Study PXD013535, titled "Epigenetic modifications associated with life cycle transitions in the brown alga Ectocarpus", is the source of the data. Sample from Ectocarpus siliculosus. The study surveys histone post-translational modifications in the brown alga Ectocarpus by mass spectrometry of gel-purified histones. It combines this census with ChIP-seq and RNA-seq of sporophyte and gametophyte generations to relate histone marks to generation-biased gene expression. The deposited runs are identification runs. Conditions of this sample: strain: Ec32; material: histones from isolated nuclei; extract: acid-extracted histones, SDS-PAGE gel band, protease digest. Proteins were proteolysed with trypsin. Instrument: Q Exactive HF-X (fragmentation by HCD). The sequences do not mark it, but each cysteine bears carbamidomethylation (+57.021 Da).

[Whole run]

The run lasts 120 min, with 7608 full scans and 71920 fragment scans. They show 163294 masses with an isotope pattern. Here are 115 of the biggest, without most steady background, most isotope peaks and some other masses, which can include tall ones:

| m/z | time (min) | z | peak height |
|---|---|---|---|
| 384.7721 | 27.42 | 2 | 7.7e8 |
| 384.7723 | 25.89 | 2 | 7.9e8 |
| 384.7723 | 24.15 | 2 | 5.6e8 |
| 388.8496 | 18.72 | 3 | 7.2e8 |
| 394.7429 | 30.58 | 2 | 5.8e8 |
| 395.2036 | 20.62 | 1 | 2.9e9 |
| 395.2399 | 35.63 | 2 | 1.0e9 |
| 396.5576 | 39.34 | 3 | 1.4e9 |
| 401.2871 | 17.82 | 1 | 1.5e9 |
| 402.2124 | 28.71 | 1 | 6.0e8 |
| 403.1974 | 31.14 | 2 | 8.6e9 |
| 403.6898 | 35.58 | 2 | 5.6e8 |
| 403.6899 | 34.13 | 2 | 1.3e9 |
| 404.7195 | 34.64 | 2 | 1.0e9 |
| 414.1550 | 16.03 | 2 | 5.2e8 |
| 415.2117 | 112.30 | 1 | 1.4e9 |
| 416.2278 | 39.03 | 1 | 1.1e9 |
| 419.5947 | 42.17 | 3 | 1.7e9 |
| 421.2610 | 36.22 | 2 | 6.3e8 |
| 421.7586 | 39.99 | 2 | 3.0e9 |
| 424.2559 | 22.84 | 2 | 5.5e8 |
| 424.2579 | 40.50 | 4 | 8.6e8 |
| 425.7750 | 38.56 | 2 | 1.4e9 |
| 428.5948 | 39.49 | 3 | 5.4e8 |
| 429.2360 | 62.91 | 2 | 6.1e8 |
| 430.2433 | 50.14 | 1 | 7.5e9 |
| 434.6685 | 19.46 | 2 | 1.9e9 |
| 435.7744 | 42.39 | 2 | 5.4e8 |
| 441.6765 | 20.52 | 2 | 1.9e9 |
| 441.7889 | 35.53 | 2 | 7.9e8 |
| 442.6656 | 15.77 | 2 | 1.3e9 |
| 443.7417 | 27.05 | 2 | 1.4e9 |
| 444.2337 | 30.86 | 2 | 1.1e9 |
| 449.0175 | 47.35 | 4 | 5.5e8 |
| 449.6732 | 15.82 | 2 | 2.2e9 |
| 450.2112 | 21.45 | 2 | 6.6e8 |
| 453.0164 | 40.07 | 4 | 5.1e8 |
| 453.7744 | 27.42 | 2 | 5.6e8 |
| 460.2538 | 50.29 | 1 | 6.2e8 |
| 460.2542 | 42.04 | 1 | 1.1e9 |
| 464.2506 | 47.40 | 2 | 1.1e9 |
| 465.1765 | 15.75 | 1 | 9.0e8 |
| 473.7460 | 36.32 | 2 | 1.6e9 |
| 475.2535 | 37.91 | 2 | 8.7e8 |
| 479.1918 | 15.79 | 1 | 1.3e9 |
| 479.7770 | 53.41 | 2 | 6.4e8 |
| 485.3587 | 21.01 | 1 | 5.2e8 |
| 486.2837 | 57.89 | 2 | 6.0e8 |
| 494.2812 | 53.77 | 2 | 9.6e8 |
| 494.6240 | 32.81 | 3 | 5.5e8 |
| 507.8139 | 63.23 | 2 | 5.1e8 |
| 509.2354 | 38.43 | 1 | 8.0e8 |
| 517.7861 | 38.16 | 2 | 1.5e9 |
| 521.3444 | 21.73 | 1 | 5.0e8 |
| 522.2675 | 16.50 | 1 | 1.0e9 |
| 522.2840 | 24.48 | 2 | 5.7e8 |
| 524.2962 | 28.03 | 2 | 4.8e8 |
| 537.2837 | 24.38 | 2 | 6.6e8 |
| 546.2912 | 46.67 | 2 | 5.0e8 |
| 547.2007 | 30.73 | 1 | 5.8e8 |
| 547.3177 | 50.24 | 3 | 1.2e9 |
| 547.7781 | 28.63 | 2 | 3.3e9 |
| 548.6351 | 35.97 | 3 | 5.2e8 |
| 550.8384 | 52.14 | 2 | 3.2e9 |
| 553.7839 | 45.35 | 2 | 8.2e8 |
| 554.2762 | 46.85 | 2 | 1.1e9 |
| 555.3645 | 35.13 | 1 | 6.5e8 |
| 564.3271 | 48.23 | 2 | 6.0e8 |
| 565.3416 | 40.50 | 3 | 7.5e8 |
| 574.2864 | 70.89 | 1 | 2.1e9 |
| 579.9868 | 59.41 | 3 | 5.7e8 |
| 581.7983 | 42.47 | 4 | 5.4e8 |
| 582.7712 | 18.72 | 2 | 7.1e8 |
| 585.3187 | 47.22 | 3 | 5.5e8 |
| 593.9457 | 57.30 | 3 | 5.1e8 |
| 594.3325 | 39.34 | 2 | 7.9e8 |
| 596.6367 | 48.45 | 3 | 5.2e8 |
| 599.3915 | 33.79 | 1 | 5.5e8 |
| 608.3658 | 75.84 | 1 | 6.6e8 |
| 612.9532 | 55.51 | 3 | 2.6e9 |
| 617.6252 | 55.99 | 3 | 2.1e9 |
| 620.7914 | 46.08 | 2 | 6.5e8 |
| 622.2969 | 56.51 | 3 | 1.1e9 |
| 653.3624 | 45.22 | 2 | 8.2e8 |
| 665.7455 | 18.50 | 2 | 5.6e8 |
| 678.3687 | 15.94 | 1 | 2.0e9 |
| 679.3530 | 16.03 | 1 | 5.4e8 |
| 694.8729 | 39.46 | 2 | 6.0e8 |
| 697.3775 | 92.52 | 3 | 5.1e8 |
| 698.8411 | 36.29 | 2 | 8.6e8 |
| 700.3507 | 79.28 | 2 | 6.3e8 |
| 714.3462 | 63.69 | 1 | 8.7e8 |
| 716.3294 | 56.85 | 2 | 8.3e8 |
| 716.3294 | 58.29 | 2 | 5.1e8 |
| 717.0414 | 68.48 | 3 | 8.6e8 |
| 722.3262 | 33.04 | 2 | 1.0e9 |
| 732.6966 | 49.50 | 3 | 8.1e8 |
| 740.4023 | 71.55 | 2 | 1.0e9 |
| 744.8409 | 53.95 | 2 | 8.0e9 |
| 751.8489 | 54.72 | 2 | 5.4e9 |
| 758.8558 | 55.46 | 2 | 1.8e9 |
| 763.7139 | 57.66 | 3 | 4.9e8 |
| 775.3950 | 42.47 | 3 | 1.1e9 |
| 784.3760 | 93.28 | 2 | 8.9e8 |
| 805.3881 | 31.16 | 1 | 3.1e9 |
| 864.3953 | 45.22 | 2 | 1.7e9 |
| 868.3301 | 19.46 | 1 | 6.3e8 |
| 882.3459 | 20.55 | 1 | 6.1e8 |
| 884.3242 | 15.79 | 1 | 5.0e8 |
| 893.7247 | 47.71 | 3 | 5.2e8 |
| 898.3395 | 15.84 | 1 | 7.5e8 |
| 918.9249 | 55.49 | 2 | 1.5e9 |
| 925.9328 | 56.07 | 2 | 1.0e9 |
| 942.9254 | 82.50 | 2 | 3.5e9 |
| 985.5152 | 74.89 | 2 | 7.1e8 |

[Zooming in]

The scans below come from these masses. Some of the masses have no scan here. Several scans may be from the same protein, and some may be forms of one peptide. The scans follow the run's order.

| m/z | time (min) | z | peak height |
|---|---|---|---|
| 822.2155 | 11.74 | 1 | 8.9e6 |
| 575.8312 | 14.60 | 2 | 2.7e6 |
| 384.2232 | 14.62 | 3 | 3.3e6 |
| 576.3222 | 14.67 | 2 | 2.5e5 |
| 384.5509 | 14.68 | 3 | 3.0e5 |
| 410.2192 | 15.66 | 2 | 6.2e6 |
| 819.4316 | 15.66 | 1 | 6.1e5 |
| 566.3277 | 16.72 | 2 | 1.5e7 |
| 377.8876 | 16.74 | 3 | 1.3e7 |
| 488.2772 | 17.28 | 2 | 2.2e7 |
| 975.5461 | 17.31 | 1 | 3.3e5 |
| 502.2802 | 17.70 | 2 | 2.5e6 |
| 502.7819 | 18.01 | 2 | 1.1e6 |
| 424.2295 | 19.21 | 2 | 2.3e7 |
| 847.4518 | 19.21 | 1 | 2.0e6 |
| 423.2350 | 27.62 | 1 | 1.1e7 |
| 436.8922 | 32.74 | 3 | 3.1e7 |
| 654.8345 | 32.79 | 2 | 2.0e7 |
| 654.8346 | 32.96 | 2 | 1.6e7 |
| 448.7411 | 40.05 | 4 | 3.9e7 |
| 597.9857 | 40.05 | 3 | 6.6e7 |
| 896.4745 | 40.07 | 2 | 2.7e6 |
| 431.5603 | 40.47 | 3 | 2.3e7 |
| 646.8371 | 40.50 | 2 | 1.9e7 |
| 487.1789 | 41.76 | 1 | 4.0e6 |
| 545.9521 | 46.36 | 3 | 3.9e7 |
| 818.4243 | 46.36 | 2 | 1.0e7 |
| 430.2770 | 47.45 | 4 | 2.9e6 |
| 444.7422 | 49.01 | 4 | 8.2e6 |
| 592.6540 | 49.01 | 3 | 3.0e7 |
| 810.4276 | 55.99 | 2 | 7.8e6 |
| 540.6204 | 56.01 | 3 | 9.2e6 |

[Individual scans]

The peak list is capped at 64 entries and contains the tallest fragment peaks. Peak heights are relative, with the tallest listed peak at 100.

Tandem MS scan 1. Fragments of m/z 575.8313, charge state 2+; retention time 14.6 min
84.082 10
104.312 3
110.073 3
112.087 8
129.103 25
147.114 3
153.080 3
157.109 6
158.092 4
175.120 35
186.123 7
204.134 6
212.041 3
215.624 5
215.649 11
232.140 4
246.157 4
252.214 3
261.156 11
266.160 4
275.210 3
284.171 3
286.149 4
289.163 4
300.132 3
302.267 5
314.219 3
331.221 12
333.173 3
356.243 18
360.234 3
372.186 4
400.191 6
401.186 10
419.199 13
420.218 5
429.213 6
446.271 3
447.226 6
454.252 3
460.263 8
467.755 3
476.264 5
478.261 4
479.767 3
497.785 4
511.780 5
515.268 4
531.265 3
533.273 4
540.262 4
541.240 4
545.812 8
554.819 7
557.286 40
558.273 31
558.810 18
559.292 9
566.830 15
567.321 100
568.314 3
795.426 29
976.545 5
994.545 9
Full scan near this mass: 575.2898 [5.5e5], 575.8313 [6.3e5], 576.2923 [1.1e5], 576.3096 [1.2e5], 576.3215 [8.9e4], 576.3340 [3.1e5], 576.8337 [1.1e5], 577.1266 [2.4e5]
Fragment assignments: 175.120 (y1 +R), 232.140 (y2 +G), 360.234 (y3 +K), 795.426 (y7), 476.264 (y8^2 +R), 511.780 (y9^2 +A), 356.243 (b3 +KAR), 460.263 (b8^2), 976.545 (b9 +G), 157.109 (y1-H2O), 158.092 (y1-NH3), 467.755 (y8-NH3^2), 479.767 (b9-H2O^2), 566.830 (p-H2O^2), 567.321 (p-NH3^2), 186.123 (int KG), 84.082 (imm K-NH3), 110.073 (imm H), 112.087 (imm R-NH3)
Interpretation: KARPSHNKGR
Probability correct: 95%
Not ruled out: n/a

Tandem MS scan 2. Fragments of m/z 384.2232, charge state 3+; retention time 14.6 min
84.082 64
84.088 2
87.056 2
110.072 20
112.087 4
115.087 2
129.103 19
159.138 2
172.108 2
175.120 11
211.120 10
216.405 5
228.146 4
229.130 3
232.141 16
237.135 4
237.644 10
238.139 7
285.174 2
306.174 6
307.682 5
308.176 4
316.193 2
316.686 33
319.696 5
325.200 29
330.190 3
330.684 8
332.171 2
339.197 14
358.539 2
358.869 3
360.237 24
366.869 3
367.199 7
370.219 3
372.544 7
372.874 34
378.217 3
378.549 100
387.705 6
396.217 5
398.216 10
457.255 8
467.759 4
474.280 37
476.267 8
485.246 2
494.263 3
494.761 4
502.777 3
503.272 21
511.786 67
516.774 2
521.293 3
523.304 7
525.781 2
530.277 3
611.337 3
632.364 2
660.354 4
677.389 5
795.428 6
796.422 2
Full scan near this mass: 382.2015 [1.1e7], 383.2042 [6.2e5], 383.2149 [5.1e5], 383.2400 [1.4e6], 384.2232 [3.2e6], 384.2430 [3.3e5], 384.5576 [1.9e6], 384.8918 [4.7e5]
The same neutral mass as scan 1, in a different charge state and at about the same time. The peaks in common include scan 1's y1, y2, y3, y7, y8^2 and y9^2.
Fragment assignments: 175.120 (y1 +R), 232.141 (y2 +G), 360.237 (y3 +K), 474.280 (y4 +N), 237.644 (y4^2), 611.337 (y5 +H), 306.174 (y5^2), 795.428 (y7 +PS), 398.216 (y7^2), 476.267 (y8^2 +R), 511.786 (y9^2 +A), 677.389 (b6), 339.197 (b6^2), 396.217 (b7^2 +N), 172.108 (y3-NH3^2), 457.255 (y4-NH3), 229.130 (y4-NH3^2), 502.777 (y9-H2O^2), 503.272 (y9-NH3^2), 523.304 (b5-NH3), 660.354 (b6-NH3), 330.190 (b6-H2O^2), 330.684 (b6-NH3^2), 387.705 (b7-NH3^2), 378.217 (p-H2O^3), 378.549 (p-NH3^3), 228.146 (int AR), 325.200 (int ARP), 84.082 (imm K-NH3), 87.056 (imm N), 110.072 (imm H), 112.087 (imm R-NH3)
Interpretation: KARPSHNKGR
Probability correct: 99%
Not ruled out: n/a

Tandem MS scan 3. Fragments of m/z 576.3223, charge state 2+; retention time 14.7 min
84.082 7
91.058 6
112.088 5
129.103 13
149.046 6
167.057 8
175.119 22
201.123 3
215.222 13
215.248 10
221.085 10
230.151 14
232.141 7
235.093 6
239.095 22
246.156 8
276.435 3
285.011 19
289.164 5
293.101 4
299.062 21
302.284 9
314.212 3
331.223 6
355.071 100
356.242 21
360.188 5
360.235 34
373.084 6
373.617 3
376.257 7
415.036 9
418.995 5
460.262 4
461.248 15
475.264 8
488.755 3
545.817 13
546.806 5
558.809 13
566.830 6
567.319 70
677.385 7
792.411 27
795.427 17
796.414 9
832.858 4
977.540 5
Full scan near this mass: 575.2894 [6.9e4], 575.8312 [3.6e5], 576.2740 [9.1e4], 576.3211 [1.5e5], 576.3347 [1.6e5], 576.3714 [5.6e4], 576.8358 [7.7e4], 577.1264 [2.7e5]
Relative to scan 1, this peptide measures about 0.98 Da heavier. Shared peaks include scan 1's b3, y1, y2 and y3. Moved by the same mass: scan 1's b9 to 977.540, y7 to 796.414.
Fragment assignments: 175.119 (y1 +R), 232.141 (y2 +G), 360.235 (y3 +K), 475.264 (y4 +N[Deamidated]), 796.414 (y7 +PSH), 356.242 (b3 +KAR), 677.385 (b6 +PSH), 792.411 (b7 +N[Deamidated]), 977.540 (b9 +KG), 567.319 (p-H2O^2), 84.082 (imm K-NH3), 112.088 (imm R-NH3)
Interpretation: KARPSHN[Deamidated]KGR
Probability correct: 99%
Not ruled out: n/a

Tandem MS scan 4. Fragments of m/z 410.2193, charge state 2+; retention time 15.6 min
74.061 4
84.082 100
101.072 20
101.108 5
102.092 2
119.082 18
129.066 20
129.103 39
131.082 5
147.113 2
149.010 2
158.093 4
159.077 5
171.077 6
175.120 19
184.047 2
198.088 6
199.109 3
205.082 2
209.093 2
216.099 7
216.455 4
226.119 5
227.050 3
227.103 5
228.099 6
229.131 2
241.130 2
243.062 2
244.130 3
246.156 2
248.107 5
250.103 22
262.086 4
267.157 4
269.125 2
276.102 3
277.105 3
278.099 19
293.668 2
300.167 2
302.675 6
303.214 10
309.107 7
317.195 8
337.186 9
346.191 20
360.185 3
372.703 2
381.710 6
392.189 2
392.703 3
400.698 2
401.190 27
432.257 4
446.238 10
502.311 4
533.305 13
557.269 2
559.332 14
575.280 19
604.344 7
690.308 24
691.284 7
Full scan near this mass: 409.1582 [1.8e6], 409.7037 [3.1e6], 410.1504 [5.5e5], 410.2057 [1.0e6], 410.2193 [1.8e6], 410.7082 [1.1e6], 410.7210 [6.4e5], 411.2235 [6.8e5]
Fragment assignments: 175.120 (y1 +R), 303.214 (y2 +K), 432.257 (y3 +E), 533.305 (y4 +T), 267.157 (y4^2), 604.344 (y5 +A), 302.675 (y5^2), 346.191 (y6^2 +S), 381.710 (y7^2 +A), 129.066 (b2 +GA), 216.099 (b3 +S), 158.093 (y1-NH3), 293.668 (y5-H2O^2), 337.186 (y6-H2O^2), 372.703 (y7-H2O^2), 198.088 (b3-H2O), 269.125 (b4-H2O), 101.072 (a2), 74.061 (imm T), 84.082 (imm K-NH3), 101.108 (imm K)
Interpretation: GASATEKR
Probability correct: 99%
Not ruled out: n/a

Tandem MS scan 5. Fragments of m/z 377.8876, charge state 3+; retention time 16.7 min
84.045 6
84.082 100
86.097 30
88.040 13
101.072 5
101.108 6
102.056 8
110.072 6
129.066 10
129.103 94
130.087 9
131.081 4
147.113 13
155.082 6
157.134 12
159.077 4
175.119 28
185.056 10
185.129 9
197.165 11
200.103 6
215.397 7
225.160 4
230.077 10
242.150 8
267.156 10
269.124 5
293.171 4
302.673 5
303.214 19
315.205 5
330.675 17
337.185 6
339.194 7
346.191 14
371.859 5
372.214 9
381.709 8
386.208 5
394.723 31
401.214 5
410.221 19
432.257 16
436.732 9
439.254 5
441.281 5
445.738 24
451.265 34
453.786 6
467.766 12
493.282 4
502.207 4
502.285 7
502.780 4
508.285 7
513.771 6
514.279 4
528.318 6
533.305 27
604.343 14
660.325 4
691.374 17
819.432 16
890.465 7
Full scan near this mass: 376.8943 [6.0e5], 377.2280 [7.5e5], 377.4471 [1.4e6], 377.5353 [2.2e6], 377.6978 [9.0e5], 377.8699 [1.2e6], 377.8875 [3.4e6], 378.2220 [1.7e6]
Compared with scan 4, this peptide measures about 312.22 Da heavier. Recurring here: scan 4's y2, y3, y4, y4^2, y5, y5^2, y6^2 and y7^2. Moved by the same mass: scan 4's b2 to 441.281 (b5 here), b3 to 528.318 (b6 here).
Fragment assignments: 175.119 (y1 +R), 303.214 (y2 +K), 432.257 (y3 +E), 533.305 (y4 +T), 267.156 (y4^2), 604.343 (y5 +A), 302.673 (y5^2), 691.374 (y6 +S), 346.191 (y6^2), 381.709 (y7^2 +A), 819.432 (y8 +G), 410.221 (y8^2), 890.465 (y9 +A), 445.738 (y9^2), 502.285 (y10^2 +L), 441.281 (b5), 528.318 (b6 +S), 337.185 (y6-H2O^2), 401.214 (y8-H2O^2), 436.732 (y9-H2O^2), 225.160 (b2-NH3), 101.108 (a1), 372.214 (p-NH3^3), 200.103 (int AGA), 242.150 (int LAG), 84.045 (imm E-H2O), 84.082 (imm K-NH3), 86.097 (imm L/I), 102.056 (imm E)
Interpretation: KLAGASATEKR
Probability correct: 99%
Not ruled out: n/a

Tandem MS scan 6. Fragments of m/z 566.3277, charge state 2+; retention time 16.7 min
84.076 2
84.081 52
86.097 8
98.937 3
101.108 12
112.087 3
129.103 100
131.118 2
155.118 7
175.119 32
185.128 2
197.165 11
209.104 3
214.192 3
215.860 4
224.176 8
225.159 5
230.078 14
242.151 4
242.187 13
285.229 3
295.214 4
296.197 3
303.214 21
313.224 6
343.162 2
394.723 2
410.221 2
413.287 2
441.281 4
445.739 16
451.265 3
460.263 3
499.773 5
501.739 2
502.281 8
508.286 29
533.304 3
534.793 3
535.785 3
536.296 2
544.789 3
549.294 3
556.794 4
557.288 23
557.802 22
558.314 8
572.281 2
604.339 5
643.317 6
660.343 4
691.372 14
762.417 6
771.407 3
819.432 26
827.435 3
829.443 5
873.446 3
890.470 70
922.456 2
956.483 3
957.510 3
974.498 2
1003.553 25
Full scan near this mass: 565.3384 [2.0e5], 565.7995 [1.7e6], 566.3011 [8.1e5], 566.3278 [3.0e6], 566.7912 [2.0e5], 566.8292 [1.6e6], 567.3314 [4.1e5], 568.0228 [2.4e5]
The same neutral mass as scan 5, in a different charge state and at about the same time. Shared peaks include scan 5's y4, y5, y6, y8, y8^2, y9, y9^2 and y10^2.
Fragment assignments: 175.119 (y1 +R), 303.214 (y2 +K), 533.304 (y4 +TE), 604.339 (y5 +A), 691.372 (y6 +S), 762.417 (y7 +A), 819.432 (y8 +G), 410.221 (y8^2), 890.470 (y9 +A), 445.739 (y9^2), 1003.553 (y10 +L), 502.281 (y10^2), 242.187 (b2 +KL), 313.224 (b3 +A), 441.281 (b5 +GA), 829.443 (b9), 873.446 (y9-NH3), 224.176 (b2-H2O), 225.159 (b2-NH3), 295.214 (b3-H2O), 296.197 (b3-NH3), 101.108 (a1), 214.192 (a2), 285.229 (a3), 413.287 (a5), 185.128 (int LA), 242.151 (int LAG), 84.081 (imm K-NH3), 86.097 (imm L/I), 112.087 (imm R-NH3)
Interpretation: KLAGASATEKR
Probability correct: 99%
Not ruled out: n/a

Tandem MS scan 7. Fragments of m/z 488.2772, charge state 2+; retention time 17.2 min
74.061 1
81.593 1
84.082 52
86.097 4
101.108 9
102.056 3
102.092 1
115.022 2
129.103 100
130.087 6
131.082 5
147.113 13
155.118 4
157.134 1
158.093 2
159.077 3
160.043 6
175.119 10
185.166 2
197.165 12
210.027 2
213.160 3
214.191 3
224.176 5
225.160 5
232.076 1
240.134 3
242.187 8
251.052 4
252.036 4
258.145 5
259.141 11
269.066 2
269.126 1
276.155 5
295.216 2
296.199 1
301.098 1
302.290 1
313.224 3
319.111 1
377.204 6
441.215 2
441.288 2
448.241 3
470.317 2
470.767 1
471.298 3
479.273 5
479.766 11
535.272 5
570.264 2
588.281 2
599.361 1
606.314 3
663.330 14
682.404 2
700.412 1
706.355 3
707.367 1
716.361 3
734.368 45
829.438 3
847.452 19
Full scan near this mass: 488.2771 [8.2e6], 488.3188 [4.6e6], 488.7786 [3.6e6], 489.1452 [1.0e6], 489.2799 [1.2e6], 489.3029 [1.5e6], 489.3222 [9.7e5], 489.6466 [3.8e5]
Relative to scan 6, this peptide measures about 156.10 Da lighter. The peaks in common include scan 6's b2, b3, b5 and b9. Moved by the same mass: scan 6's y2 to 147.113 (y1 here), y4 to 377.204 (y3 here), y5 to 448.241 (y4 here), y6 to 535.272 (y5 here), y7 to 606.314 (y6 here).
Fragment assignments: 147.113 (y1 +K), 276.155 (y2 +E), 377.204 (y3 +T), 448.241 (y4 +A), 535.272 (y5 +S), 606.314 (y6 +A), 663.330 (y7 +G), 734.368 (y8 +A), 847.452 (y9 +L), 242.187 (b2 +KL), 313.224 (b3 +A), 441.288 (b5 +GA), 599.361 (b7 +SA), 829.438 (b9 +TE), 129.103 (y1-H2O), 130.087 (y1-NH3), 258.145 (y2-H2O), 716.361 (y8-H2O), 224.176 (b2-H2O), 225.160 (b2-NH3), 295.216 (b3-H2O), 296.199 (b3-NH3), 101.108 (a1), 214.191 (a2), 479.273 (p-H2O^2), 479.766 (p-NH3^2), 131.082 (int AS-CO), 159.077 (int AS), 74.061 (imm T), 84.082 (imm K-NH3), 86.097 (imm L/I), 102.056 (imm E)
Interpretation: KLAGASATEK
Probability correct: 99%
Not ruled out: n/a

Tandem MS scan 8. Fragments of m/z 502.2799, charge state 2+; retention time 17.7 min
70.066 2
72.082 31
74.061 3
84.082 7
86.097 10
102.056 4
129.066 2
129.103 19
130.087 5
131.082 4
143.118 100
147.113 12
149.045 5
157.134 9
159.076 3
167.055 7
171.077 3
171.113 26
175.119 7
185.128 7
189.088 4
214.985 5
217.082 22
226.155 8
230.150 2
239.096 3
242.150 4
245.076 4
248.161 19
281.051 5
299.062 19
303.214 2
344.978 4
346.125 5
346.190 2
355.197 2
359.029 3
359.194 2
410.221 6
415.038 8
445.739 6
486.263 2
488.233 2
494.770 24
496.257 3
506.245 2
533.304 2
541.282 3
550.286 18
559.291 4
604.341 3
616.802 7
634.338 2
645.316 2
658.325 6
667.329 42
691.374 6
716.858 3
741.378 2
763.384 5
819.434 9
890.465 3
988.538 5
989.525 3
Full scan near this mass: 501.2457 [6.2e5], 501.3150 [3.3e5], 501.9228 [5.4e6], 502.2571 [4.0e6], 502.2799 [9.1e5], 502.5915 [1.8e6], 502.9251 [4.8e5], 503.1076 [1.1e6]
Relative to scan 6, the neutral mass is about 128.10 Da lighter. Recurring here: scan 6's y2, y4, y5, y6, y8, y8^2, y9 and y9^2. Moved by the same mass: that scan's b3 to 185.128 (b2 here).
Fragment assignments: 175.119 (y1 +R), 303.214 (y2 +K), 533.304 (y4 +TE), 604.341 (y5 +A), 691.374 (y6 +S), 346.190 (y6^2), 819.434 (y8 +GA), 410.221 (y8^2), 890.465 (y9 +A), 445.739 (y9^2), 185.128 (b2 +LA), 242.150 (b3 +G), 157.134 (a2), 74.061 (imm T), 84.082 (imm K-NH3), 86.097 (imm L/I), 102.056 (imm E)
Interpretation: LAGASATEKR
Probability correct: 90%
Not ruled out: n/a
Apparently also in the isolation window: AVTDEPKEKEETK, 3+, precursor 501.92. Ions: 147.113 (y1), 171.113 (b2), 248.161 (y2), 506.245 (y4), 634.338 (y5), 741.378 (b7), 763.384 (y6)

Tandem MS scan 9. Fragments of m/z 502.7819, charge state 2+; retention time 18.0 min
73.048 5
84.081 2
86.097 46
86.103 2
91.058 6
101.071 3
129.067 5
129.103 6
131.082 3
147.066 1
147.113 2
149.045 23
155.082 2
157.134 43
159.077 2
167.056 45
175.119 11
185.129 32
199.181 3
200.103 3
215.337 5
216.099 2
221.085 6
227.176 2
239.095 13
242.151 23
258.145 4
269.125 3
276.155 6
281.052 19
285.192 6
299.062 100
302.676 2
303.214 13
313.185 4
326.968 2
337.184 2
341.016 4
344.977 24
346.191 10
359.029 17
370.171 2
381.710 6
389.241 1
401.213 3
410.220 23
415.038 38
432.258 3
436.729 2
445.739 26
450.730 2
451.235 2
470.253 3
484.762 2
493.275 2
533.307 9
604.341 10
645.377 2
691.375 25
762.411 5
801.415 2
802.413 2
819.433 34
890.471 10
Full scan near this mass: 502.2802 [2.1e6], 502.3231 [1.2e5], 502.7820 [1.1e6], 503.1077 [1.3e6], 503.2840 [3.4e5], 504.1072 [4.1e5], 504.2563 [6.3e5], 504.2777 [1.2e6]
Fragment assignments: 175.119 (y1 +R), 303.214 (y2 +K), 432.258 (y3 +E), 533.307 (y4 +T), 604.341 (y5 +A), 302.676 (y5^2), 691.375 (y6 +S), 346.191 (y6^2), 762.411 (y7 +A), 381.710 (y7^2), 819.433 (y8 +G), 410.220 (y8^2), 890.471 (y9 +A), 445.739 (y9^2), 185.129 (b2 +LA), 242.151 (b3 +G), 313.185 (b4 +A), 337.184 (y6-H2O^2), 802.413 (y8-NH3), 401.213 (y8-H2O^2), 157.134 (a2), 285.192 (a4), 493.275 (p-H2O^2), 101.071 (int AG-CO), 129.067 (int AG), 131.082 (int AS-CO), 159.077 (int AS), 200.103 (int AGA), 216.099 (int GAS), 258.145 (int EK), 84.081 (imm K-NH3), 86.097 (imm L/I)
Interpretation: LAGASATEKR at M+1
Probability correct: 99%
Not ruled out: n/a

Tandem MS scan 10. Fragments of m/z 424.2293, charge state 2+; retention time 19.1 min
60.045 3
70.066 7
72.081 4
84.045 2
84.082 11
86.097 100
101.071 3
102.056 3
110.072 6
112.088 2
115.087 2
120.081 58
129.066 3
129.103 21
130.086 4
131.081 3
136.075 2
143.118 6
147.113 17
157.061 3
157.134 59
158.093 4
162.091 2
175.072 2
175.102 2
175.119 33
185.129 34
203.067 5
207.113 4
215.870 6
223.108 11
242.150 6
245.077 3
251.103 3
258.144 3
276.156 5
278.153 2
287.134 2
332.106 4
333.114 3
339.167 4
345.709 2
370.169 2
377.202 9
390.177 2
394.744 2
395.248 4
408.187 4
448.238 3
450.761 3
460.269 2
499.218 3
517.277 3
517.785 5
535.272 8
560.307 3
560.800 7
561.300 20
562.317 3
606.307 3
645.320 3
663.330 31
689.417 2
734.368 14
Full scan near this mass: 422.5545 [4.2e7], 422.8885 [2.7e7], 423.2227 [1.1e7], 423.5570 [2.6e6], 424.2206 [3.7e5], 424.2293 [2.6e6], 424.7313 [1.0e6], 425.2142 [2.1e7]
Against scan 7, the neutral mass is about 128.10 Da lighter. Recurring here: scan 7's y1, y2, y3, y4, y5, y6, y7 and y8. Shifted by that mass: scan 7's b3 to 185.129 (b2 here).
Fragment assignments: 147.113 (y1 +K), 276.156 (y2 +E), 377.202 (y3 +T), 448.238 (y4 +A), 535.272 (y5 +S), 606.307 (y6 +A), 663.330 (y7 +G), 734.368 (y8 +A), 185.129 (b2 +LA), 242.150 (b3 +G), 129.103 (y1-H2O), 130.086 (y1-NH3), 258.144 (y2-H2O), 645.320 (y7-H2O), 157.134 (a2), 101.071 (int AG-CO), 129.066 (int AG), 287.134 (int AGAS), 60.045 (imm S), 84.045 (imm E-H2O), 84.082 (imm K-NH3), 86.097 (imm L/I), 102.056 (imm E)
Interpretation: LAGASATEK
Probability correct: 99%
Not ruled out: n/a

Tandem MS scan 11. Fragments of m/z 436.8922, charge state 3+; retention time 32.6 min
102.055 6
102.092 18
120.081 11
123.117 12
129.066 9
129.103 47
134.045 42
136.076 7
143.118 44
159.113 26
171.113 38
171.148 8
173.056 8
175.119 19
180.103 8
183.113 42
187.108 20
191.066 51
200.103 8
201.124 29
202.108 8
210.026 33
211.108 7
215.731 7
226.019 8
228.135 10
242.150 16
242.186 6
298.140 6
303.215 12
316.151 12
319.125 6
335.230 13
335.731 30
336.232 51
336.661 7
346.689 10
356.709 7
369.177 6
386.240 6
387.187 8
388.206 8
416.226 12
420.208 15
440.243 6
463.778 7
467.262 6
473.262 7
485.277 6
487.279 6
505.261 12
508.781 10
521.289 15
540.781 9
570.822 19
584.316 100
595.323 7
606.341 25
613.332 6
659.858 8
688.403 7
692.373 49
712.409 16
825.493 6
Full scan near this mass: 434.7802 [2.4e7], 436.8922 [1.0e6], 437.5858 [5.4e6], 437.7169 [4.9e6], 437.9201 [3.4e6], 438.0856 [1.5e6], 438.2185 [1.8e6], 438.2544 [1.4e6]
Fragment assignments: 175.119 (y1 +R), 303.215 (y2 +K), 595.323 (y4 +YE), 692.373 (y5 +P), 346.689 (y5^2), 420.208 (y6^2 +M[Oxidation]), 505.261 (y8^2 +GL), 540.781 (y9^2 +A), 473.262 (y8-CH4SO^2), 508.781 (y9-CH4SO^2), 211.108 (b2-H2O), 102.055 (a1), 201.124 (a2), 136.076 (imm Y)
Interpretation: EVAGLM[Oxidation]PYEKR
Probability correct: 99%
Not ruled out: n/a
Apparently also in the isolation window: VAVDTLKPAPGSR, 3+, precursor 437.59. Ions: 171.113 (b2), 416.226 (y4), 584.316 (y6), 712.409 (y7), 825.493 (y8)

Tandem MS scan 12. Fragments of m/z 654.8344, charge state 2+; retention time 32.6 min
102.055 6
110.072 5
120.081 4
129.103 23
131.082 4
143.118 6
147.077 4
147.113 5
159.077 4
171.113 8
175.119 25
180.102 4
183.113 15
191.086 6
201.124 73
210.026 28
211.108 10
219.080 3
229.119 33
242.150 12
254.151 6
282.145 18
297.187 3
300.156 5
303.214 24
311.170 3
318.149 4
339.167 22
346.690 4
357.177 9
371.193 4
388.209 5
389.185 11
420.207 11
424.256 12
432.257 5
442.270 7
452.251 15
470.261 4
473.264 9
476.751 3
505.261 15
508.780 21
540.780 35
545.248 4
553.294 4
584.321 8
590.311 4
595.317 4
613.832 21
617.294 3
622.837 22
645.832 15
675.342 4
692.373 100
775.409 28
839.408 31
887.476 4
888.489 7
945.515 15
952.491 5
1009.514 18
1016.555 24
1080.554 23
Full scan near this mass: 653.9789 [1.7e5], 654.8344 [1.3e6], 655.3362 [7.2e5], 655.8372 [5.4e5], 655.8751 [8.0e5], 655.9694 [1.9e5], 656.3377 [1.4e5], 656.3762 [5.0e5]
Same neutral mass as scan 11, in a different charge state and at about the same time. Shared peaks include that scan's y1, y2, y4, y5, y5^2, y6^2, y8^2 and y9^2.
Fragment assignments: 175.119 (y1 +R), 303.214 (y2 +K), 432.257 (y3 +E), 595.317 (y4 +Y), 692.373 (y5 +P), 346.690 (y5^2), 839.408 (y6 +M[Oxidation]), 420.207 (y6^2), 952.491 (y7 +L), 476.751 (y7^2), 1009.514 (y8 +G), 505.261 (y8^2), 1080.554 (y9 +A), 540.780 (y9^2), 590.311 (y10^2 +V), 229.119 (b2 +EV), 300.156 (b3 +A), 357.177 (b4 +G), 470.261 (b5 +L), 617.294 (b6 +M[Oxidation]), 675.342 (y5-NH3), 775.409 (y6-CH4SO), 388.209 (y6-CH4SO^2), 888.489 (y7-CH4SO), 945.515 (y8-CH4SO), 473.264 (y8-CH4SO^2), 1016.555 (y9-CH4SO), 508.780 (y9-CH4SO^2), 211.108 (b2-H2O), 282.145 (b3-H2O), 339.167 (b4-H2O), 452.251 (b5-H2O), 553.294 (b6-CH4SO), 102.055 (a1), 201.124 (a2), 442.270 (a5), 622.837 (p-CH4SO^2), 645.832 (p-H2O^2), 143.118 (int VA-CO), 171.113 (int VA), 242.150 (int AGL), 318.149 (int GLM[Oxidation]), 389.185 (int AGLM[Oxidation])
Interpretation: EVAGLM[Oxidation]PYEKR
Probability correct: 99%
Not ruled out: n/a

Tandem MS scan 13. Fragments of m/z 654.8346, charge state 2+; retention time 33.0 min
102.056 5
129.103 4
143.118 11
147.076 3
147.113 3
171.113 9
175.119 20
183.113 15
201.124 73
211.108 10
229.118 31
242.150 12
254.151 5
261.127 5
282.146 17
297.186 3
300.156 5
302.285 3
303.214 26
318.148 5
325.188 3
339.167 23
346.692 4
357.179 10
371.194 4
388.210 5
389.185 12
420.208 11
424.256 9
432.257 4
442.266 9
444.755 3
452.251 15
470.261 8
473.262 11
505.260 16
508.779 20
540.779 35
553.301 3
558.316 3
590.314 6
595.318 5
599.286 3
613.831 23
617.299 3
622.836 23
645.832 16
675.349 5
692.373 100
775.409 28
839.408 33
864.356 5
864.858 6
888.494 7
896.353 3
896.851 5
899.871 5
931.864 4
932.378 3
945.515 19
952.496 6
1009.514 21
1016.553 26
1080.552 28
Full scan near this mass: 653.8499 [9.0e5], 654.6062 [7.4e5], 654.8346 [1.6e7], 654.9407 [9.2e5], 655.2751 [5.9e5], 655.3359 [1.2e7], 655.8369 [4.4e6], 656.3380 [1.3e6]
Same neutral mass as scan 11, at another charge and at about the same time. Recurring here: that scan's y1, y2, y4, y5, y5^2, y6^2, y8^2 and y9^2.
Fragment assignments: 175.119 (y1 +R), 303.214 (y2 +K), 432.257 (y3 +E), 595.318 (y4 +Y), 692.373 (y5 +P), 346.692 (y5^2), 839.408 (y6 +M[Oxidation]), 420.208 (y6^2), 952.496 (y7 +L), 1009.514 (y8 +G), 505.260 (y8^2), 1080.552 (y9 +A), 540.779 (y9^2), 590.314 (y10^2 +V), 229.118 (b2 +EV), 300.156 (b3 +A), 357.179 (b4 +G), 470.261 (b5 +L), 617.299 (b6 +M[Oxidation]), 675.349 (y5-NH3), 775.409 (y6-CH4SO), 388.210 (y6-CH4SO^2), 888.494 (y7-CH4SO), 945.515 (y8-CH4SO), 473.262 (y8-CH4SO^2), 1016.553 (y9-CH4SO), 508.779 (y9-CH4SO^2), 558.316 (y10-CH4SO^2), 211.108 (b2-H2O), 282.146 (b3-H2O), 339.167 (b4-H2O), 452.251 (b5-H2O), 553.301 (b6-CH4SO), 599.286 (b6-H2O), 102.056 (a1), 201.124 (a2), 442.266 (a5), 622.836 (p-CH4SO^2), 645.832 (p-H2O^2), 143.118 (int VA-CO), 171.113 (int VA), 242.150 (int AGL), 261.127 (int LM[Oxidation]), 318.148 (int GLM[Oxidation]), 389.185 (int AGLM[Oxidation])
Interpretation: EVAGLM[Oxidation]PYEKR
Probability correct: 99%
Not ruled out: n/a

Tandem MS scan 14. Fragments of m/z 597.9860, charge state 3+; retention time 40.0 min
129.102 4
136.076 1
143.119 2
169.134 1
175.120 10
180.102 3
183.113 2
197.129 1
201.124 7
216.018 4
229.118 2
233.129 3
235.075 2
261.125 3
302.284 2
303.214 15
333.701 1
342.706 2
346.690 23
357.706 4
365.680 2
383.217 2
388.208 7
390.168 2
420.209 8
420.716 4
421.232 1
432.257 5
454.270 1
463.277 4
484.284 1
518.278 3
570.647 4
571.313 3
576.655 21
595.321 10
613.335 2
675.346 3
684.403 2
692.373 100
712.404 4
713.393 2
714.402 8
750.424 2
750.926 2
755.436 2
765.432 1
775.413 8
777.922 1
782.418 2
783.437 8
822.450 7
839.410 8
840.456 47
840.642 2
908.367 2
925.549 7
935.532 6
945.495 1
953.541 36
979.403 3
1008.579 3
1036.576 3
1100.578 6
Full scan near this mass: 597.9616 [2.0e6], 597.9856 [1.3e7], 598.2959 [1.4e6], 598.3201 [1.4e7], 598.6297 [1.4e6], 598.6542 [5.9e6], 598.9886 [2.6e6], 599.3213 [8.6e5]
Against scan 11, this peptide measures about 483.28 Da heavier. Shared peaks include scan 11's y1, y2, y4, y5, y5^2 and y6^2. Shifted by that mass, divided by the ion's charge: scan 11's y9^2 to 782.418 (y13^2 here).
Fragment assignments: 175.120 (y1 +R), 303.214 (y2 +K), 432.257 (y3 +E), 595.321 (y4 +Y), 692.373 (y5 +P), 346.690 (y5^2), 839.410 (y6 +M[Oxidation]), 420.209 (y6^2), 782.418 (y13^2), 229.118 (b2 +EV), 484.284 (b4 +VR), 613.335 (b5 +E), 712.404 (b6 +V), 783.437 (b7 +A), 840.456 (b8 +G), 953.541 (b9 +L), 1100.578 (b10 +M[Oxidation]), 675.346 (y5-NH3), 775.413 (y6-CH4SO), 388.208 (y6-CH4SO^2), 750.424 (y13-CH4SO^2), 765.432 (b7-H2O), 383.217 (b7-H2O^2), 822.450 (b8-H2O), 935.532 (b9-H2O), 1036.576 (b10-CH4SO), 201.124 (a2), 684.403 (a6), 925.549 (a9), 576.655 (p-CH4SO^3), 261.125 (int LM[Oxidation]), 390.168 (int PYE), 136.076 (imm Y), 750.926 (y13-CH4SO^2 13C)
Interpretation: EVVREVAGLM[Oxidation]PYEKR
Probability correct: 99%
Not ruled out: n/a

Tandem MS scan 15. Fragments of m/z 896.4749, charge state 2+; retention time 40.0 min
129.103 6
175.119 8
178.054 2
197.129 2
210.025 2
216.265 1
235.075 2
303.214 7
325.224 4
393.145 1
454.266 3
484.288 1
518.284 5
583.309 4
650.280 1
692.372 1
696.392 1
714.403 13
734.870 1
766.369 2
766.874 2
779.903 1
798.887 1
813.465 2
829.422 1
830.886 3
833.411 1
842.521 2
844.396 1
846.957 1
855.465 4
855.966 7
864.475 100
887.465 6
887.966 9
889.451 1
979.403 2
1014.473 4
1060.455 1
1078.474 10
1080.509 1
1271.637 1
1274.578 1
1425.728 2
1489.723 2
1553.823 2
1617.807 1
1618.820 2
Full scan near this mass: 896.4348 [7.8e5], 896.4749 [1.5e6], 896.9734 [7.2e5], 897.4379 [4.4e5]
The same neutral mass as scan 14, in a different charge state and at about the same time. The peaks in common include that scan's b4, y1, y2 and y5.
Fragment assignments: 175.119 (y1 +R), 303.214 (y2 +K), 692.372 (y5 +PYE), 484.288 (b4), 1489.723 (b13), 1425.728 (b13-CH4SO), 1553.823 (b14-CH4SO), 864.475 (p-CH4SO^2), 887.465 (p-H2O^2), 887.966 (p-NH3^2)
Interpretation: EVVREVAGLM[Oxidation]PYEKR
Probability correct: 90%
Not ruled out: n/a

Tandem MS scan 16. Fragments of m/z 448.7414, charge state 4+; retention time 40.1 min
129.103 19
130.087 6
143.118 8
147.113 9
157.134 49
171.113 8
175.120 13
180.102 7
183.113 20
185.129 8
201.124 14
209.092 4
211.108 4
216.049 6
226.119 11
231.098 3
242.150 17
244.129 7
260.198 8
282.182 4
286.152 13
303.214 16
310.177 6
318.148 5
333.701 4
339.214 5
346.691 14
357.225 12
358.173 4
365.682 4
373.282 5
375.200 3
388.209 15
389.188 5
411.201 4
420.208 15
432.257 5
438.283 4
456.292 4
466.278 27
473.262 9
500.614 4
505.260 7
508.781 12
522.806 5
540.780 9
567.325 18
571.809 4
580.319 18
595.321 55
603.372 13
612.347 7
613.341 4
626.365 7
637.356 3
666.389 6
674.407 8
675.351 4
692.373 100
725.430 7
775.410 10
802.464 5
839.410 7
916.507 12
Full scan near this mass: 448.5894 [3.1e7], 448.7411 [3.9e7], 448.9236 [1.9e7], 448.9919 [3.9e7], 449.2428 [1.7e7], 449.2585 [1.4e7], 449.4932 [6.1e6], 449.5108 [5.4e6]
Same neutral mass as scan 14, at another charge and at about the same time. Shared peaks include that scan's y1, y2, y3, y4, y5, y5^2, y6 and y6^2.
Fragment assignments: 175.120 (y1 +R), 303.214 (y2 +K), 432.257 (y3 +E), 595.321 (y4 +Y), 692.373 (y5 +P), 346.691 (y5^2), 839.410 (y6 +M[Oxidation]), 420.208 (y6^2), 505.260 (y8^2 +GL), 540.780 (y9^2 +A), 675.351 (y5-NH3), 775.410 (y6-CH4SO), 388.209 (y6-CH4SO^2), 411.201 (y6-H2O^2), 473.262 (y8-CH4SO^2), 508.781 (y9-CH4SO^2), 211.108 (b2-H2O), 310.177 (b3-H2O), 466.278 (b4-H2O), 201.124 (a2), 143.118 (int VA-CO), 171.113 (int VA), 242.150 (int AGL), 286.152 (int RE), 318.148 (int GLM[Oxidation]), 389.188 (int AGLM[Oxidation])
Interpretation: EVVREVAGLM[Oxidation]PYEKR
Probability correct: 99%
Not ruled out: n/a
Apparently also in the isolation window: AIDKNQATELLK, 3+, precursor 448.59. Ions: 147.113 (y1), 185.129 (b2), 260.198 (y2), 373.282 (y3), 603.372 (y5), 674.407 (y6), 802.464 (y7), 916.507 (y8)

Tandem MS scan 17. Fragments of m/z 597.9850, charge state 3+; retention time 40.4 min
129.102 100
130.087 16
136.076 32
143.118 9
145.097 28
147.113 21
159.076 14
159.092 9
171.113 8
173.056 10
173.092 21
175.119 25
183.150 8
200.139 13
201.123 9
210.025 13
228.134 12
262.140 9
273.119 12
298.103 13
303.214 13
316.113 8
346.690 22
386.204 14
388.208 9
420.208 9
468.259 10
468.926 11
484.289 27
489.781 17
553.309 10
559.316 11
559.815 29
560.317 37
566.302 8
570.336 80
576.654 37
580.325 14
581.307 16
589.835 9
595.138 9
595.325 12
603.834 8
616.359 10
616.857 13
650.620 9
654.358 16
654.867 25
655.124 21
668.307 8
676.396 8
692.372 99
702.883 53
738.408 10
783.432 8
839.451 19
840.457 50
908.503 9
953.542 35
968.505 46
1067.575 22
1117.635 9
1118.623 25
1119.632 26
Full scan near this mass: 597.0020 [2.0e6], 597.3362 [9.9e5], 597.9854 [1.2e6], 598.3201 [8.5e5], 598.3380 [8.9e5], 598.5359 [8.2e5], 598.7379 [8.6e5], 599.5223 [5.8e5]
The same neutral mass as scan 15, in a different charge state and at about the same time. The peaks in common include that scan's b4, y1, y2 and y5.
Fragment assignments: 175.119 (y1 +R), 303.214 (y2 +K), 595.325 (y4 +YE), 692.372 (y5 +P), 346.690 (y5^2), 420.208 (y6^2 +M[Oxidation]), 484.289 (b4), 783.432 (b7 +EVA), 840.457 (b8 +G), 953.542 (b9 +L), 388.208 (y6-CH4SO^2), 581.307 (y10-H2O^2), 201.123 (a2), 576.654 (p-CH4SO^3), 228.134 (int VAG), 136.076 (imm Y)
Interpretation: EVVREVAGLM[Oxidation]PYEKR
Probability correct: 99%
Not ruled out: n/a

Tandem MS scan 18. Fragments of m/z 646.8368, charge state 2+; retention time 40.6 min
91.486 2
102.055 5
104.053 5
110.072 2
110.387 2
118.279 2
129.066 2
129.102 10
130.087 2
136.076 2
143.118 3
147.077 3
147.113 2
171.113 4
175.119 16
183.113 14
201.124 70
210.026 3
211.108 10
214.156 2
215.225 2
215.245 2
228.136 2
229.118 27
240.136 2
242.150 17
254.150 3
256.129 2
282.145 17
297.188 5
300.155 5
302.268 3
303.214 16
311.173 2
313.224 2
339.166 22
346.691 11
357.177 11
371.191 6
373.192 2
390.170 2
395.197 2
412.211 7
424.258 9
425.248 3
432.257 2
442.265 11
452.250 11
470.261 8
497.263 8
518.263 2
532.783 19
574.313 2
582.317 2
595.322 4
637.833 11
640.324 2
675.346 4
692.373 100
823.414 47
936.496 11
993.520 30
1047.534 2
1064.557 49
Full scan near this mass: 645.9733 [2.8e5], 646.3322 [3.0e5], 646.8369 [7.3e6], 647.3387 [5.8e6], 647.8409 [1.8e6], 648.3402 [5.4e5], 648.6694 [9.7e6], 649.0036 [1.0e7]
Against scan 12, this peptide measures about 16.00 Da lighter. The peaks in common include scan 12's b4, b5, y1, y2, y3, y4, y5 and y5^2. Shifted by that mass, divided by the ion's charge: that scan's y6 to 823.414, y6^2 to 412.211, y7 to 936.496, y8 to 993.520, y8^2 to 497.263.
Fragment assignments: 175.119 (y1 +R), 303.214 (y2 +K), 432.257 (y3 +E), 595.322 (y4 +Y), 692.373 (y5 +P), 346.691 (y5^2), 823.414 (y6 +M), 412.211 (y6^2), 936.496 (y7 +L), 993.520 (y8 +G), 497.263 (y8^2), 1064.557 (y9 +A), 532.783 (y9^2), 582.317 (y10^2 +V), 229.118 (b2 +EV), 300.155 (b3 +A), 357.177 (b4 +G), 470.261 (b5 +L), 675.346 (y5-NH3), 1047.534 (y9-NH3), 211.108 (b2-H2O), 282.145 (b3-H2O), 339.166 (b4-H2O), 452.250 (b5-H2O), 102.055 (a1), 201.124 (a2), 442.265 (a5), 637.833 (p-H2O^2), 129.066 (int AG), 143.118 (int VA-CO), 171.113 (int VA), 228.136 (int VAG), 242.150 (int AGL), 373.192 (int AGLM), 390.170 (int PYE), 518.263 (int PYEK), 104.053 (imm M), 136.076 (imm Y)
Interpretation: EVAGLMPYEKR
Probability correct: 99%
Not ruled out: n/a

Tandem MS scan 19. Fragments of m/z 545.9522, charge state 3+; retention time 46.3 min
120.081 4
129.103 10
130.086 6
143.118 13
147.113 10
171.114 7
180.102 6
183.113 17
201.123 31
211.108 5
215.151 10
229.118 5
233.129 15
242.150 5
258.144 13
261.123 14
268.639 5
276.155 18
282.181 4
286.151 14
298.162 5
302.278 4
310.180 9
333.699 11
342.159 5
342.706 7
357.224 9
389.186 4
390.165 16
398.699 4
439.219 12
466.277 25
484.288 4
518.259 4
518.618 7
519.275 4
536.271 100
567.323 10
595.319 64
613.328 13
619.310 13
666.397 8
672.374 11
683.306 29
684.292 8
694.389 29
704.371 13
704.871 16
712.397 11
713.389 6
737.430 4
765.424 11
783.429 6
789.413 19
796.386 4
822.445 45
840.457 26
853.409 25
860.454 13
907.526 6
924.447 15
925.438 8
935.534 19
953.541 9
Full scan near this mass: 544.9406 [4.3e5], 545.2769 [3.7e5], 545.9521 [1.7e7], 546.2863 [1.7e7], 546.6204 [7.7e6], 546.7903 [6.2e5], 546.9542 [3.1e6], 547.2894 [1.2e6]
Against scan 17, this peptide measures about 156.10 Da lighter. The peaks in common include that scan's b4, b7, b8 and b9. Shifted by that mass, divided by the ion's charge: that scan's y2 to 147.113 (y1 here), y4 to 439.219 (y3 here), y5 to 536.271 (y4 here), y5^2 to 268.639 (y4^2 here), y6^2 to 342.159 (y5^2 here).
Fragment assignments: 147.113 (y1 +K), 276.155 (y2 +E), 439.219 (y3 +Y), 536.271 (y4 +P), 268.639 (y4^2), 683.306 (y5 +M[Oxidation]), 342.159 (y5^2), 796.386 (y6 +L), 398.699 (y6^2), 853.409 (y7 +G), 924.447 (y8 +A), 704.371 (y12^2), 229.118 (b2 +EV), 484.288 (b4 +VR), 613.328 (b5 +E), 712.397 (b6 +V), 783.429 (b7 +A), 840.457 (b8 +G), 953.541 (b9 +L), 129.103 (y1-H2O), 130.086 (y1-NH3), 258.144 (y2-H2O), 518.259 (y4-H2O), 619.310 (y5-CH4SO), 789.413 (y7-CH4SO), 860.454 (y8-CH4SO), 672.374 (y12-CH4SO^2), 211.108 (b2-H2O), 310.180 (b3-H2O), 466.277 (b4-H2O), 595.319 (b5-H2O), 298.162 (b5-H2O^2), 694.389 (b6-H2O), 765.424 (b7-H2O), 822.445 (b8-H2O), 935.534 (b9-H2O), 201.123 (a2), 143.118 (int VA-CO), 171.114 (int VA), 233.129 (int PY-CO), 242.150 (int AGL), 261.123 (int PY), 286.151 (int RE), 389.186 (int AGLM[Oxidation]), 390.165 (int PYE), 704.871 (y12^2 13C)
Interpretation: EVVREVAGLM[Oxidation]PYEK
Probability correct: 99%
Not ruled out: n/a

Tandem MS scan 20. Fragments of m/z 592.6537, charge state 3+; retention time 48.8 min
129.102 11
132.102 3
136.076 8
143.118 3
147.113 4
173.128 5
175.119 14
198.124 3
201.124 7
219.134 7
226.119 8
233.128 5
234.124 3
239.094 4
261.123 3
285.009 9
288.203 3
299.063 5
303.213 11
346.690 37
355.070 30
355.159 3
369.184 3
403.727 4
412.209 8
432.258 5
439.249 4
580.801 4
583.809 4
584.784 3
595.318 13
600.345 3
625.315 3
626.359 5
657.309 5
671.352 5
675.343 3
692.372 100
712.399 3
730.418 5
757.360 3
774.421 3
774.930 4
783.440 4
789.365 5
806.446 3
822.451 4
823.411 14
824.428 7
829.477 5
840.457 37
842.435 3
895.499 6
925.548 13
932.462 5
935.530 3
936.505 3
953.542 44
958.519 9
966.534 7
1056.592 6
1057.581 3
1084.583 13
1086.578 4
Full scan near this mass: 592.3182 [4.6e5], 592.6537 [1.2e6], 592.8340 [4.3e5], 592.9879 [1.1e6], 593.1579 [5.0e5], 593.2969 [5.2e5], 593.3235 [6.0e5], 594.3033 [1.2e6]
Against scan 17, this peptide measures about 15.99 Da lighter. Recurring here: that scan's b7, b8, b9, y1, y2, y4, y5 and y5^2. Shifted by that mass, divided by the ion's charge: that scan's y6^2 to 412.209.
Fragment assignments: 175.119 (y1 +R), 303.213 (y2 +K), 432.258 (y3 +E), 595.318 (y4 +Y), 692.372 (y5 +P), 346.690 (y5^2), 823.411 (y6 +M), 412.209 (y6^2), 936.505 (y7 +L), 774.421 (y13^2), 712.399 (b6), 783.440 (b7 +A), 840.457 (b8 +G), 953.542 (b9 +L), 1084.583 (b10 +M), 675.343 (y5-NH3), 822.451 (b8-H2O), 935.530 (b9-H2O), 201.124 (a2), 925.548 (a9), 1056.592 (a10), 233.128 (int PY-CO), 261.123 (int PY), 136.076 (imm Y)
Interpretation: EVVREVAGLMPYEKR
Probability correct: 99%
Not ruled out: n/a

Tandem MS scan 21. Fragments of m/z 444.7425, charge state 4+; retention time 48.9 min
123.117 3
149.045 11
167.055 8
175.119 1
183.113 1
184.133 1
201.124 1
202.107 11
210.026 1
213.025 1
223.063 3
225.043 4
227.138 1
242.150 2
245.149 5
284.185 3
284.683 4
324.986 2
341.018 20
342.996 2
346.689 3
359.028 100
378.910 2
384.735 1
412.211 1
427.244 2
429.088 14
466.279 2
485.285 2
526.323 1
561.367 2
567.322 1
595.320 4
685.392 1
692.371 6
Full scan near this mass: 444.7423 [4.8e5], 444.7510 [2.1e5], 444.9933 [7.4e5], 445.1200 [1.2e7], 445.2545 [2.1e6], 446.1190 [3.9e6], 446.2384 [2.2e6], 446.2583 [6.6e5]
The same neutral mass as scan 20, in a different charge state and at about the same time. Shared peaks include scan 20's y1, y4, y5, y5^2 and y6^2.
Fragment assignments: 175.119 (y1 +R), 595.320 (y4 +YEK), 692.371 (y5 +P), 346.689 (y5^2), 412.211 (y6^2 +M), 466.279 (b4-H2O), 201.124 (a2)
Interpretation: EVVREVAGLMPYEKR
Probability correct: 90%
Not ruled out: n/a

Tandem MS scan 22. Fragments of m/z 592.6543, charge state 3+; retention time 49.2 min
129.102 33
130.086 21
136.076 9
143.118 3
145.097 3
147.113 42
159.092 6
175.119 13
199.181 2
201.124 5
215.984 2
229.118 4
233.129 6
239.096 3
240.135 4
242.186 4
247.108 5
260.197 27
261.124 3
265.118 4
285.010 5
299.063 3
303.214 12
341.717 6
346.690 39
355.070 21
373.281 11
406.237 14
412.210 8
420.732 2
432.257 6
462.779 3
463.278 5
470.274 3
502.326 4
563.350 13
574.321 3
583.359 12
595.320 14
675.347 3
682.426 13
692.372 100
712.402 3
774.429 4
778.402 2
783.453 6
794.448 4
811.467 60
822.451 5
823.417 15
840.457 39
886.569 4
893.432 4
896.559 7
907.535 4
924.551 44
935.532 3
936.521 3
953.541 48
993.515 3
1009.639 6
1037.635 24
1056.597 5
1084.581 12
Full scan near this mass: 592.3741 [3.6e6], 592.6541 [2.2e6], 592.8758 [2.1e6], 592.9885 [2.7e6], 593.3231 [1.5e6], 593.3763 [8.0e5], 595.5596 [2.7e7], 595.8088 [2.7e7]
The same neutral mass as scan 21, in a different charge state and at about the same time. Recurring here: scan 21's y1, y4, y5, y5^2 and y6^2.
Fragment assignments: 175.119 (y1 +R), 303.214 (y2 +K), 432.257 (y3 +E), 595.320 (y4 +Y), 692.372 (y5 +P), 346.690 (y5^2), 823.417 (y6 +M), 412.210 (y6^2), 993.515 (y8 +GL), 774.429 (y13^2), 229.118 (b2 +EV), 712.402 (b6), 840.457 (b8 +AG), 420.732 (b8^2), 953.541 (b9 +L), 1084.581 (b10 +M), 675.347 (y5-NH3), 822.451 (b8-H2O), 935.532 (b9-H2O), 936.521 (b9-NH3), 201.124 (a2), 233.129 (int PY-CO), 261.124 (int PY), 136.076 (imm Y)
Interpretation: EVVREVAGLMPYEKR
Probability correct: 99%
Not ruled out: n/a

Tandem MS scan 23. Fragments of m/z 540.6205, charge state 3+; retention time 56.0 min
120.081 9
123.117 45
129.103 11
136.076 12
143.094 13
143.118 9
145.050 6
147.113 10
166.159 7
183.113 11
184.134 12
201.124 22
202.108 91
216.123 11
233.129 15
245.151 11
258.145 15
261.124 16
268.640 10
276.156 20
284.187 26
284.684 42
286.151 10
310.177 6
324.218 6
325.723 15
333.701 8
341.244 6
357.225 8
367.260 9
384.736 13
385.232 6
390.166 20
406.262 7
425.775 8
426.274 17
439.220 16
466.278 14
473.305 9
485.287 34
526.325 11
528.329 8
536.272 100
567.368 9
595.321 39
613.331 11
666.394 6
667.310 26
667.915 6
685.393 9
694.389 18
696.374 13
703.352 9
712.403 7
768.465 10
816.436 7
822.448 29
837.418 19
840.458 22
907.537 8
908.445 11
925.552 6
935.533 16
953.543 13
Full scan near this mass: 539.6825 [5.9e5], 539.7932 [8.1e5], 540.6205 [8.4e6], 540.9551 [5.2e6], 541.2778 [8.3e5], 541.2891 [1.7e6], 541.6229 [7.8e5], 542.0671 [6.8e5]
Against scan 19, the neutral mass is about 16.00 Da lighter. Shared peaks include that scan's b6, b8, b9, y1, y2, y3, y4 and y4^2. Shifted by that mass, divided by the ion's charge: scan 19's y5 to 667.310, y7 to 837.418, y12^2 to 696.374.
Fragment assignments: 147.113 (y1 +K), 276.156 (y2 +E), 439.220 (y3 +Y), 536.272 (y4 +P), 268.640 (y4^2), 667.310 (y5 +M), 837.418 (y7 +GL), 696.374 (y12^2), 613.331 (b5), 712.403 (b6 +V), 840.458 (b8 +AG), 953.543 (b9 +L), 129.103 (y1-H2O), 258.145 (y2-H2O), 310.177 (b3-H2O), 466.278 (b4-H2O), 595.321 (b5-H2O), 694.389 (b6-H2O), 822.448 (b8-H2O), 935.533 (b9-H2O), 201.124 (a2), 925.552 (a9), 233.129 (int PY-CO), 261.124 (int PY), 286.151 (int RE), 390.166 (int PYE), 136.076 (imm Y)
Interpretation: EVVREVAGLMPYEK
Probability correct: 99%
Not ruled out: n/a

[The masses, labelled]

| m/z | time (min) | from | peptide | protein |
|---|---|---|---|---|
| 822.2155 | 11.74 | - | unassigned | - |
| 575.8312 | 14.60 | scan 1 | KARPSHNKGR | 60S ribosomal protein L36 (D7FQH6) |
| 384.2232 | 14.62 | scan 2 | KARPSHNKGR | 60S ribosomal protein L36 (D7FQH6) |
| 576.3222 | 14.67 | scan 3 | KARPSHN[Deamidated]KGR | 60S ribosomal protein L36 (D7FQH6) |
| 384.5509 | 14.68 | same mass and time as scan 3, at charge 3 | KARPSHN[Deamidated]KGR | 60S ribosomal protein L36 (D7FQH6) |
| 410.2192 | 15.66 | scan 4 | GASATEKR | 60S ribosomal protein L36 (D7FQH6) |
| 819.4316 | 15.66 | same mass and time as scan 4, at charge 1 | GASATEKR | 60S ribosomal protein L36 (D7FQH6) |
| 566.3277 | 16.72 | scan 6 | KLAGASATEKR | 60S ribosomal protein L36 (D7FQH6) |
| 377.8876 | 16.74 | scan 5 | KLAGASATEKR | 60S ribosomal protein L36 (D7FQH6) |
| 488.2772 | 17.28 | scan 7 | KLAGASATEK | 60S ribosomal protein L36 (D7FQH6) |
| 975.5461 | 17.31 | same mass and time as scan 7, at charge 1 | KLAGASATEK | 60S ribosomal protein L36 (D7FQH6) |
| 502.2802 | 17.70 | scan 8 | LAGASATEKR | 60S ribosomal protein L36 (D7FQH6) |
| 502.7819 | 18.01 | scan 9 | LAGASATEKR at M+1 | 60S ribosomal protein L36 (D7FQH6) |
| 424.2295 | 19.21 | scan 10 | LAGASATEK | 60S ribosomal protein L36 (D7FQH6) |
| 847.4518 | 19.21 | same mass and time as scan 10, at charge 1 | LAGASATEK | 60S ribosomal protein L36 (D7FQH6) |
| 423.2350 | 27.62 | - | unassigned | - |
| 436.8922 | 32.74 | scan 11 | EVAGLM[Oxidation]PYEKR | 60S ribosomal protein L36 (D7FQH6) |
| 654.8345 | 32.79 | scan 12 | EVAGLM[Oxidation]PYEKR | 60S ribosomal protein L36 (D7FQH6) |
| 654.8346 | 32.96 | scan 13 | EVAGLM[Oxidation]PYEKR | 60S ribosomal protein L36 (D7FQH6) |
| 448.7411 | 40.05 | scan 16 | EVVREVAGLM[Oxidation]PYEKR | 60S ribosomal protein L36 (D7FQH6) |
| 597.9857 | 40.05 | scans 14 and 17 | EVVREVAGLM[Oxidation]PYEKR | 60S ribosomal protein L36 (D7FQH6) |
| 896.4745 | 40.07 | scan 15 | EVVREVAGLM[Oxidation]PYEKR | 60S ribosomal protein L36 (D7FQH6) |
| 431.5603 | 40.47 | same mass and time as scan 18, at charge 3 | EVAGLMPYEKR | 60S ribosomal protein L36 (D7FQH6) |
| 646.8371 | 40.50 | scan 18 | EVAGLMPYEKR | 60S ribosomal protein L36 (D7FQH6) |
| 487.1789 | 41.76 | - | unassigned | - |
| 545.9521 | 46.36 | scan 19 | EVVREVAGLM[Oxidation]PYEK | 60S ribosomal protein L36 (D7FQH6) |
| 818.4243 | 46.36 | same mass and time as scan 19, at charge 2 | EVVREVAGLM[Oxidation]PYEK | 60S ribosomal protein L36 (D7FQH6) |
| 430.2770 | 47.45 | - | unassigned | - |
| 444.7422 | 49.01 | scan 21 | EVVREVAGLMPYEKR | 60S ribosomal protein L36 (D7FQH6) |
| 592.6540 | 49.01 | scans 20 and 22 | EVVREVAGLMPYEKR | 60S ribosomal protein L36 (D7FQH6) |
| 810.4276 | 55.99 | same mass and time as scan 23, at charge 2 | EVVREVAGLMPYEK | 60S ribosomal protein L36 (D7FQH6) |
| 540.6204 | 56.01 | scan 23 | EVVREVAGLMPYEK | 60S ribosomal protein L36 (D7FQH6) |

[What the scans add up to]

- Scans 1, 2, 3, 4, 5, 6, 7, 8, 9, 10, 11, 12, 13, 14, 15, 16, 17, 18, 19, 20, 21, 22 and 23: 9 peptides of 60S ribosomal protein L36 (Esi_0200_0017, D7FQH6). These scans cover residues 7-17, 20-29 and 39-53 of its 104 residues.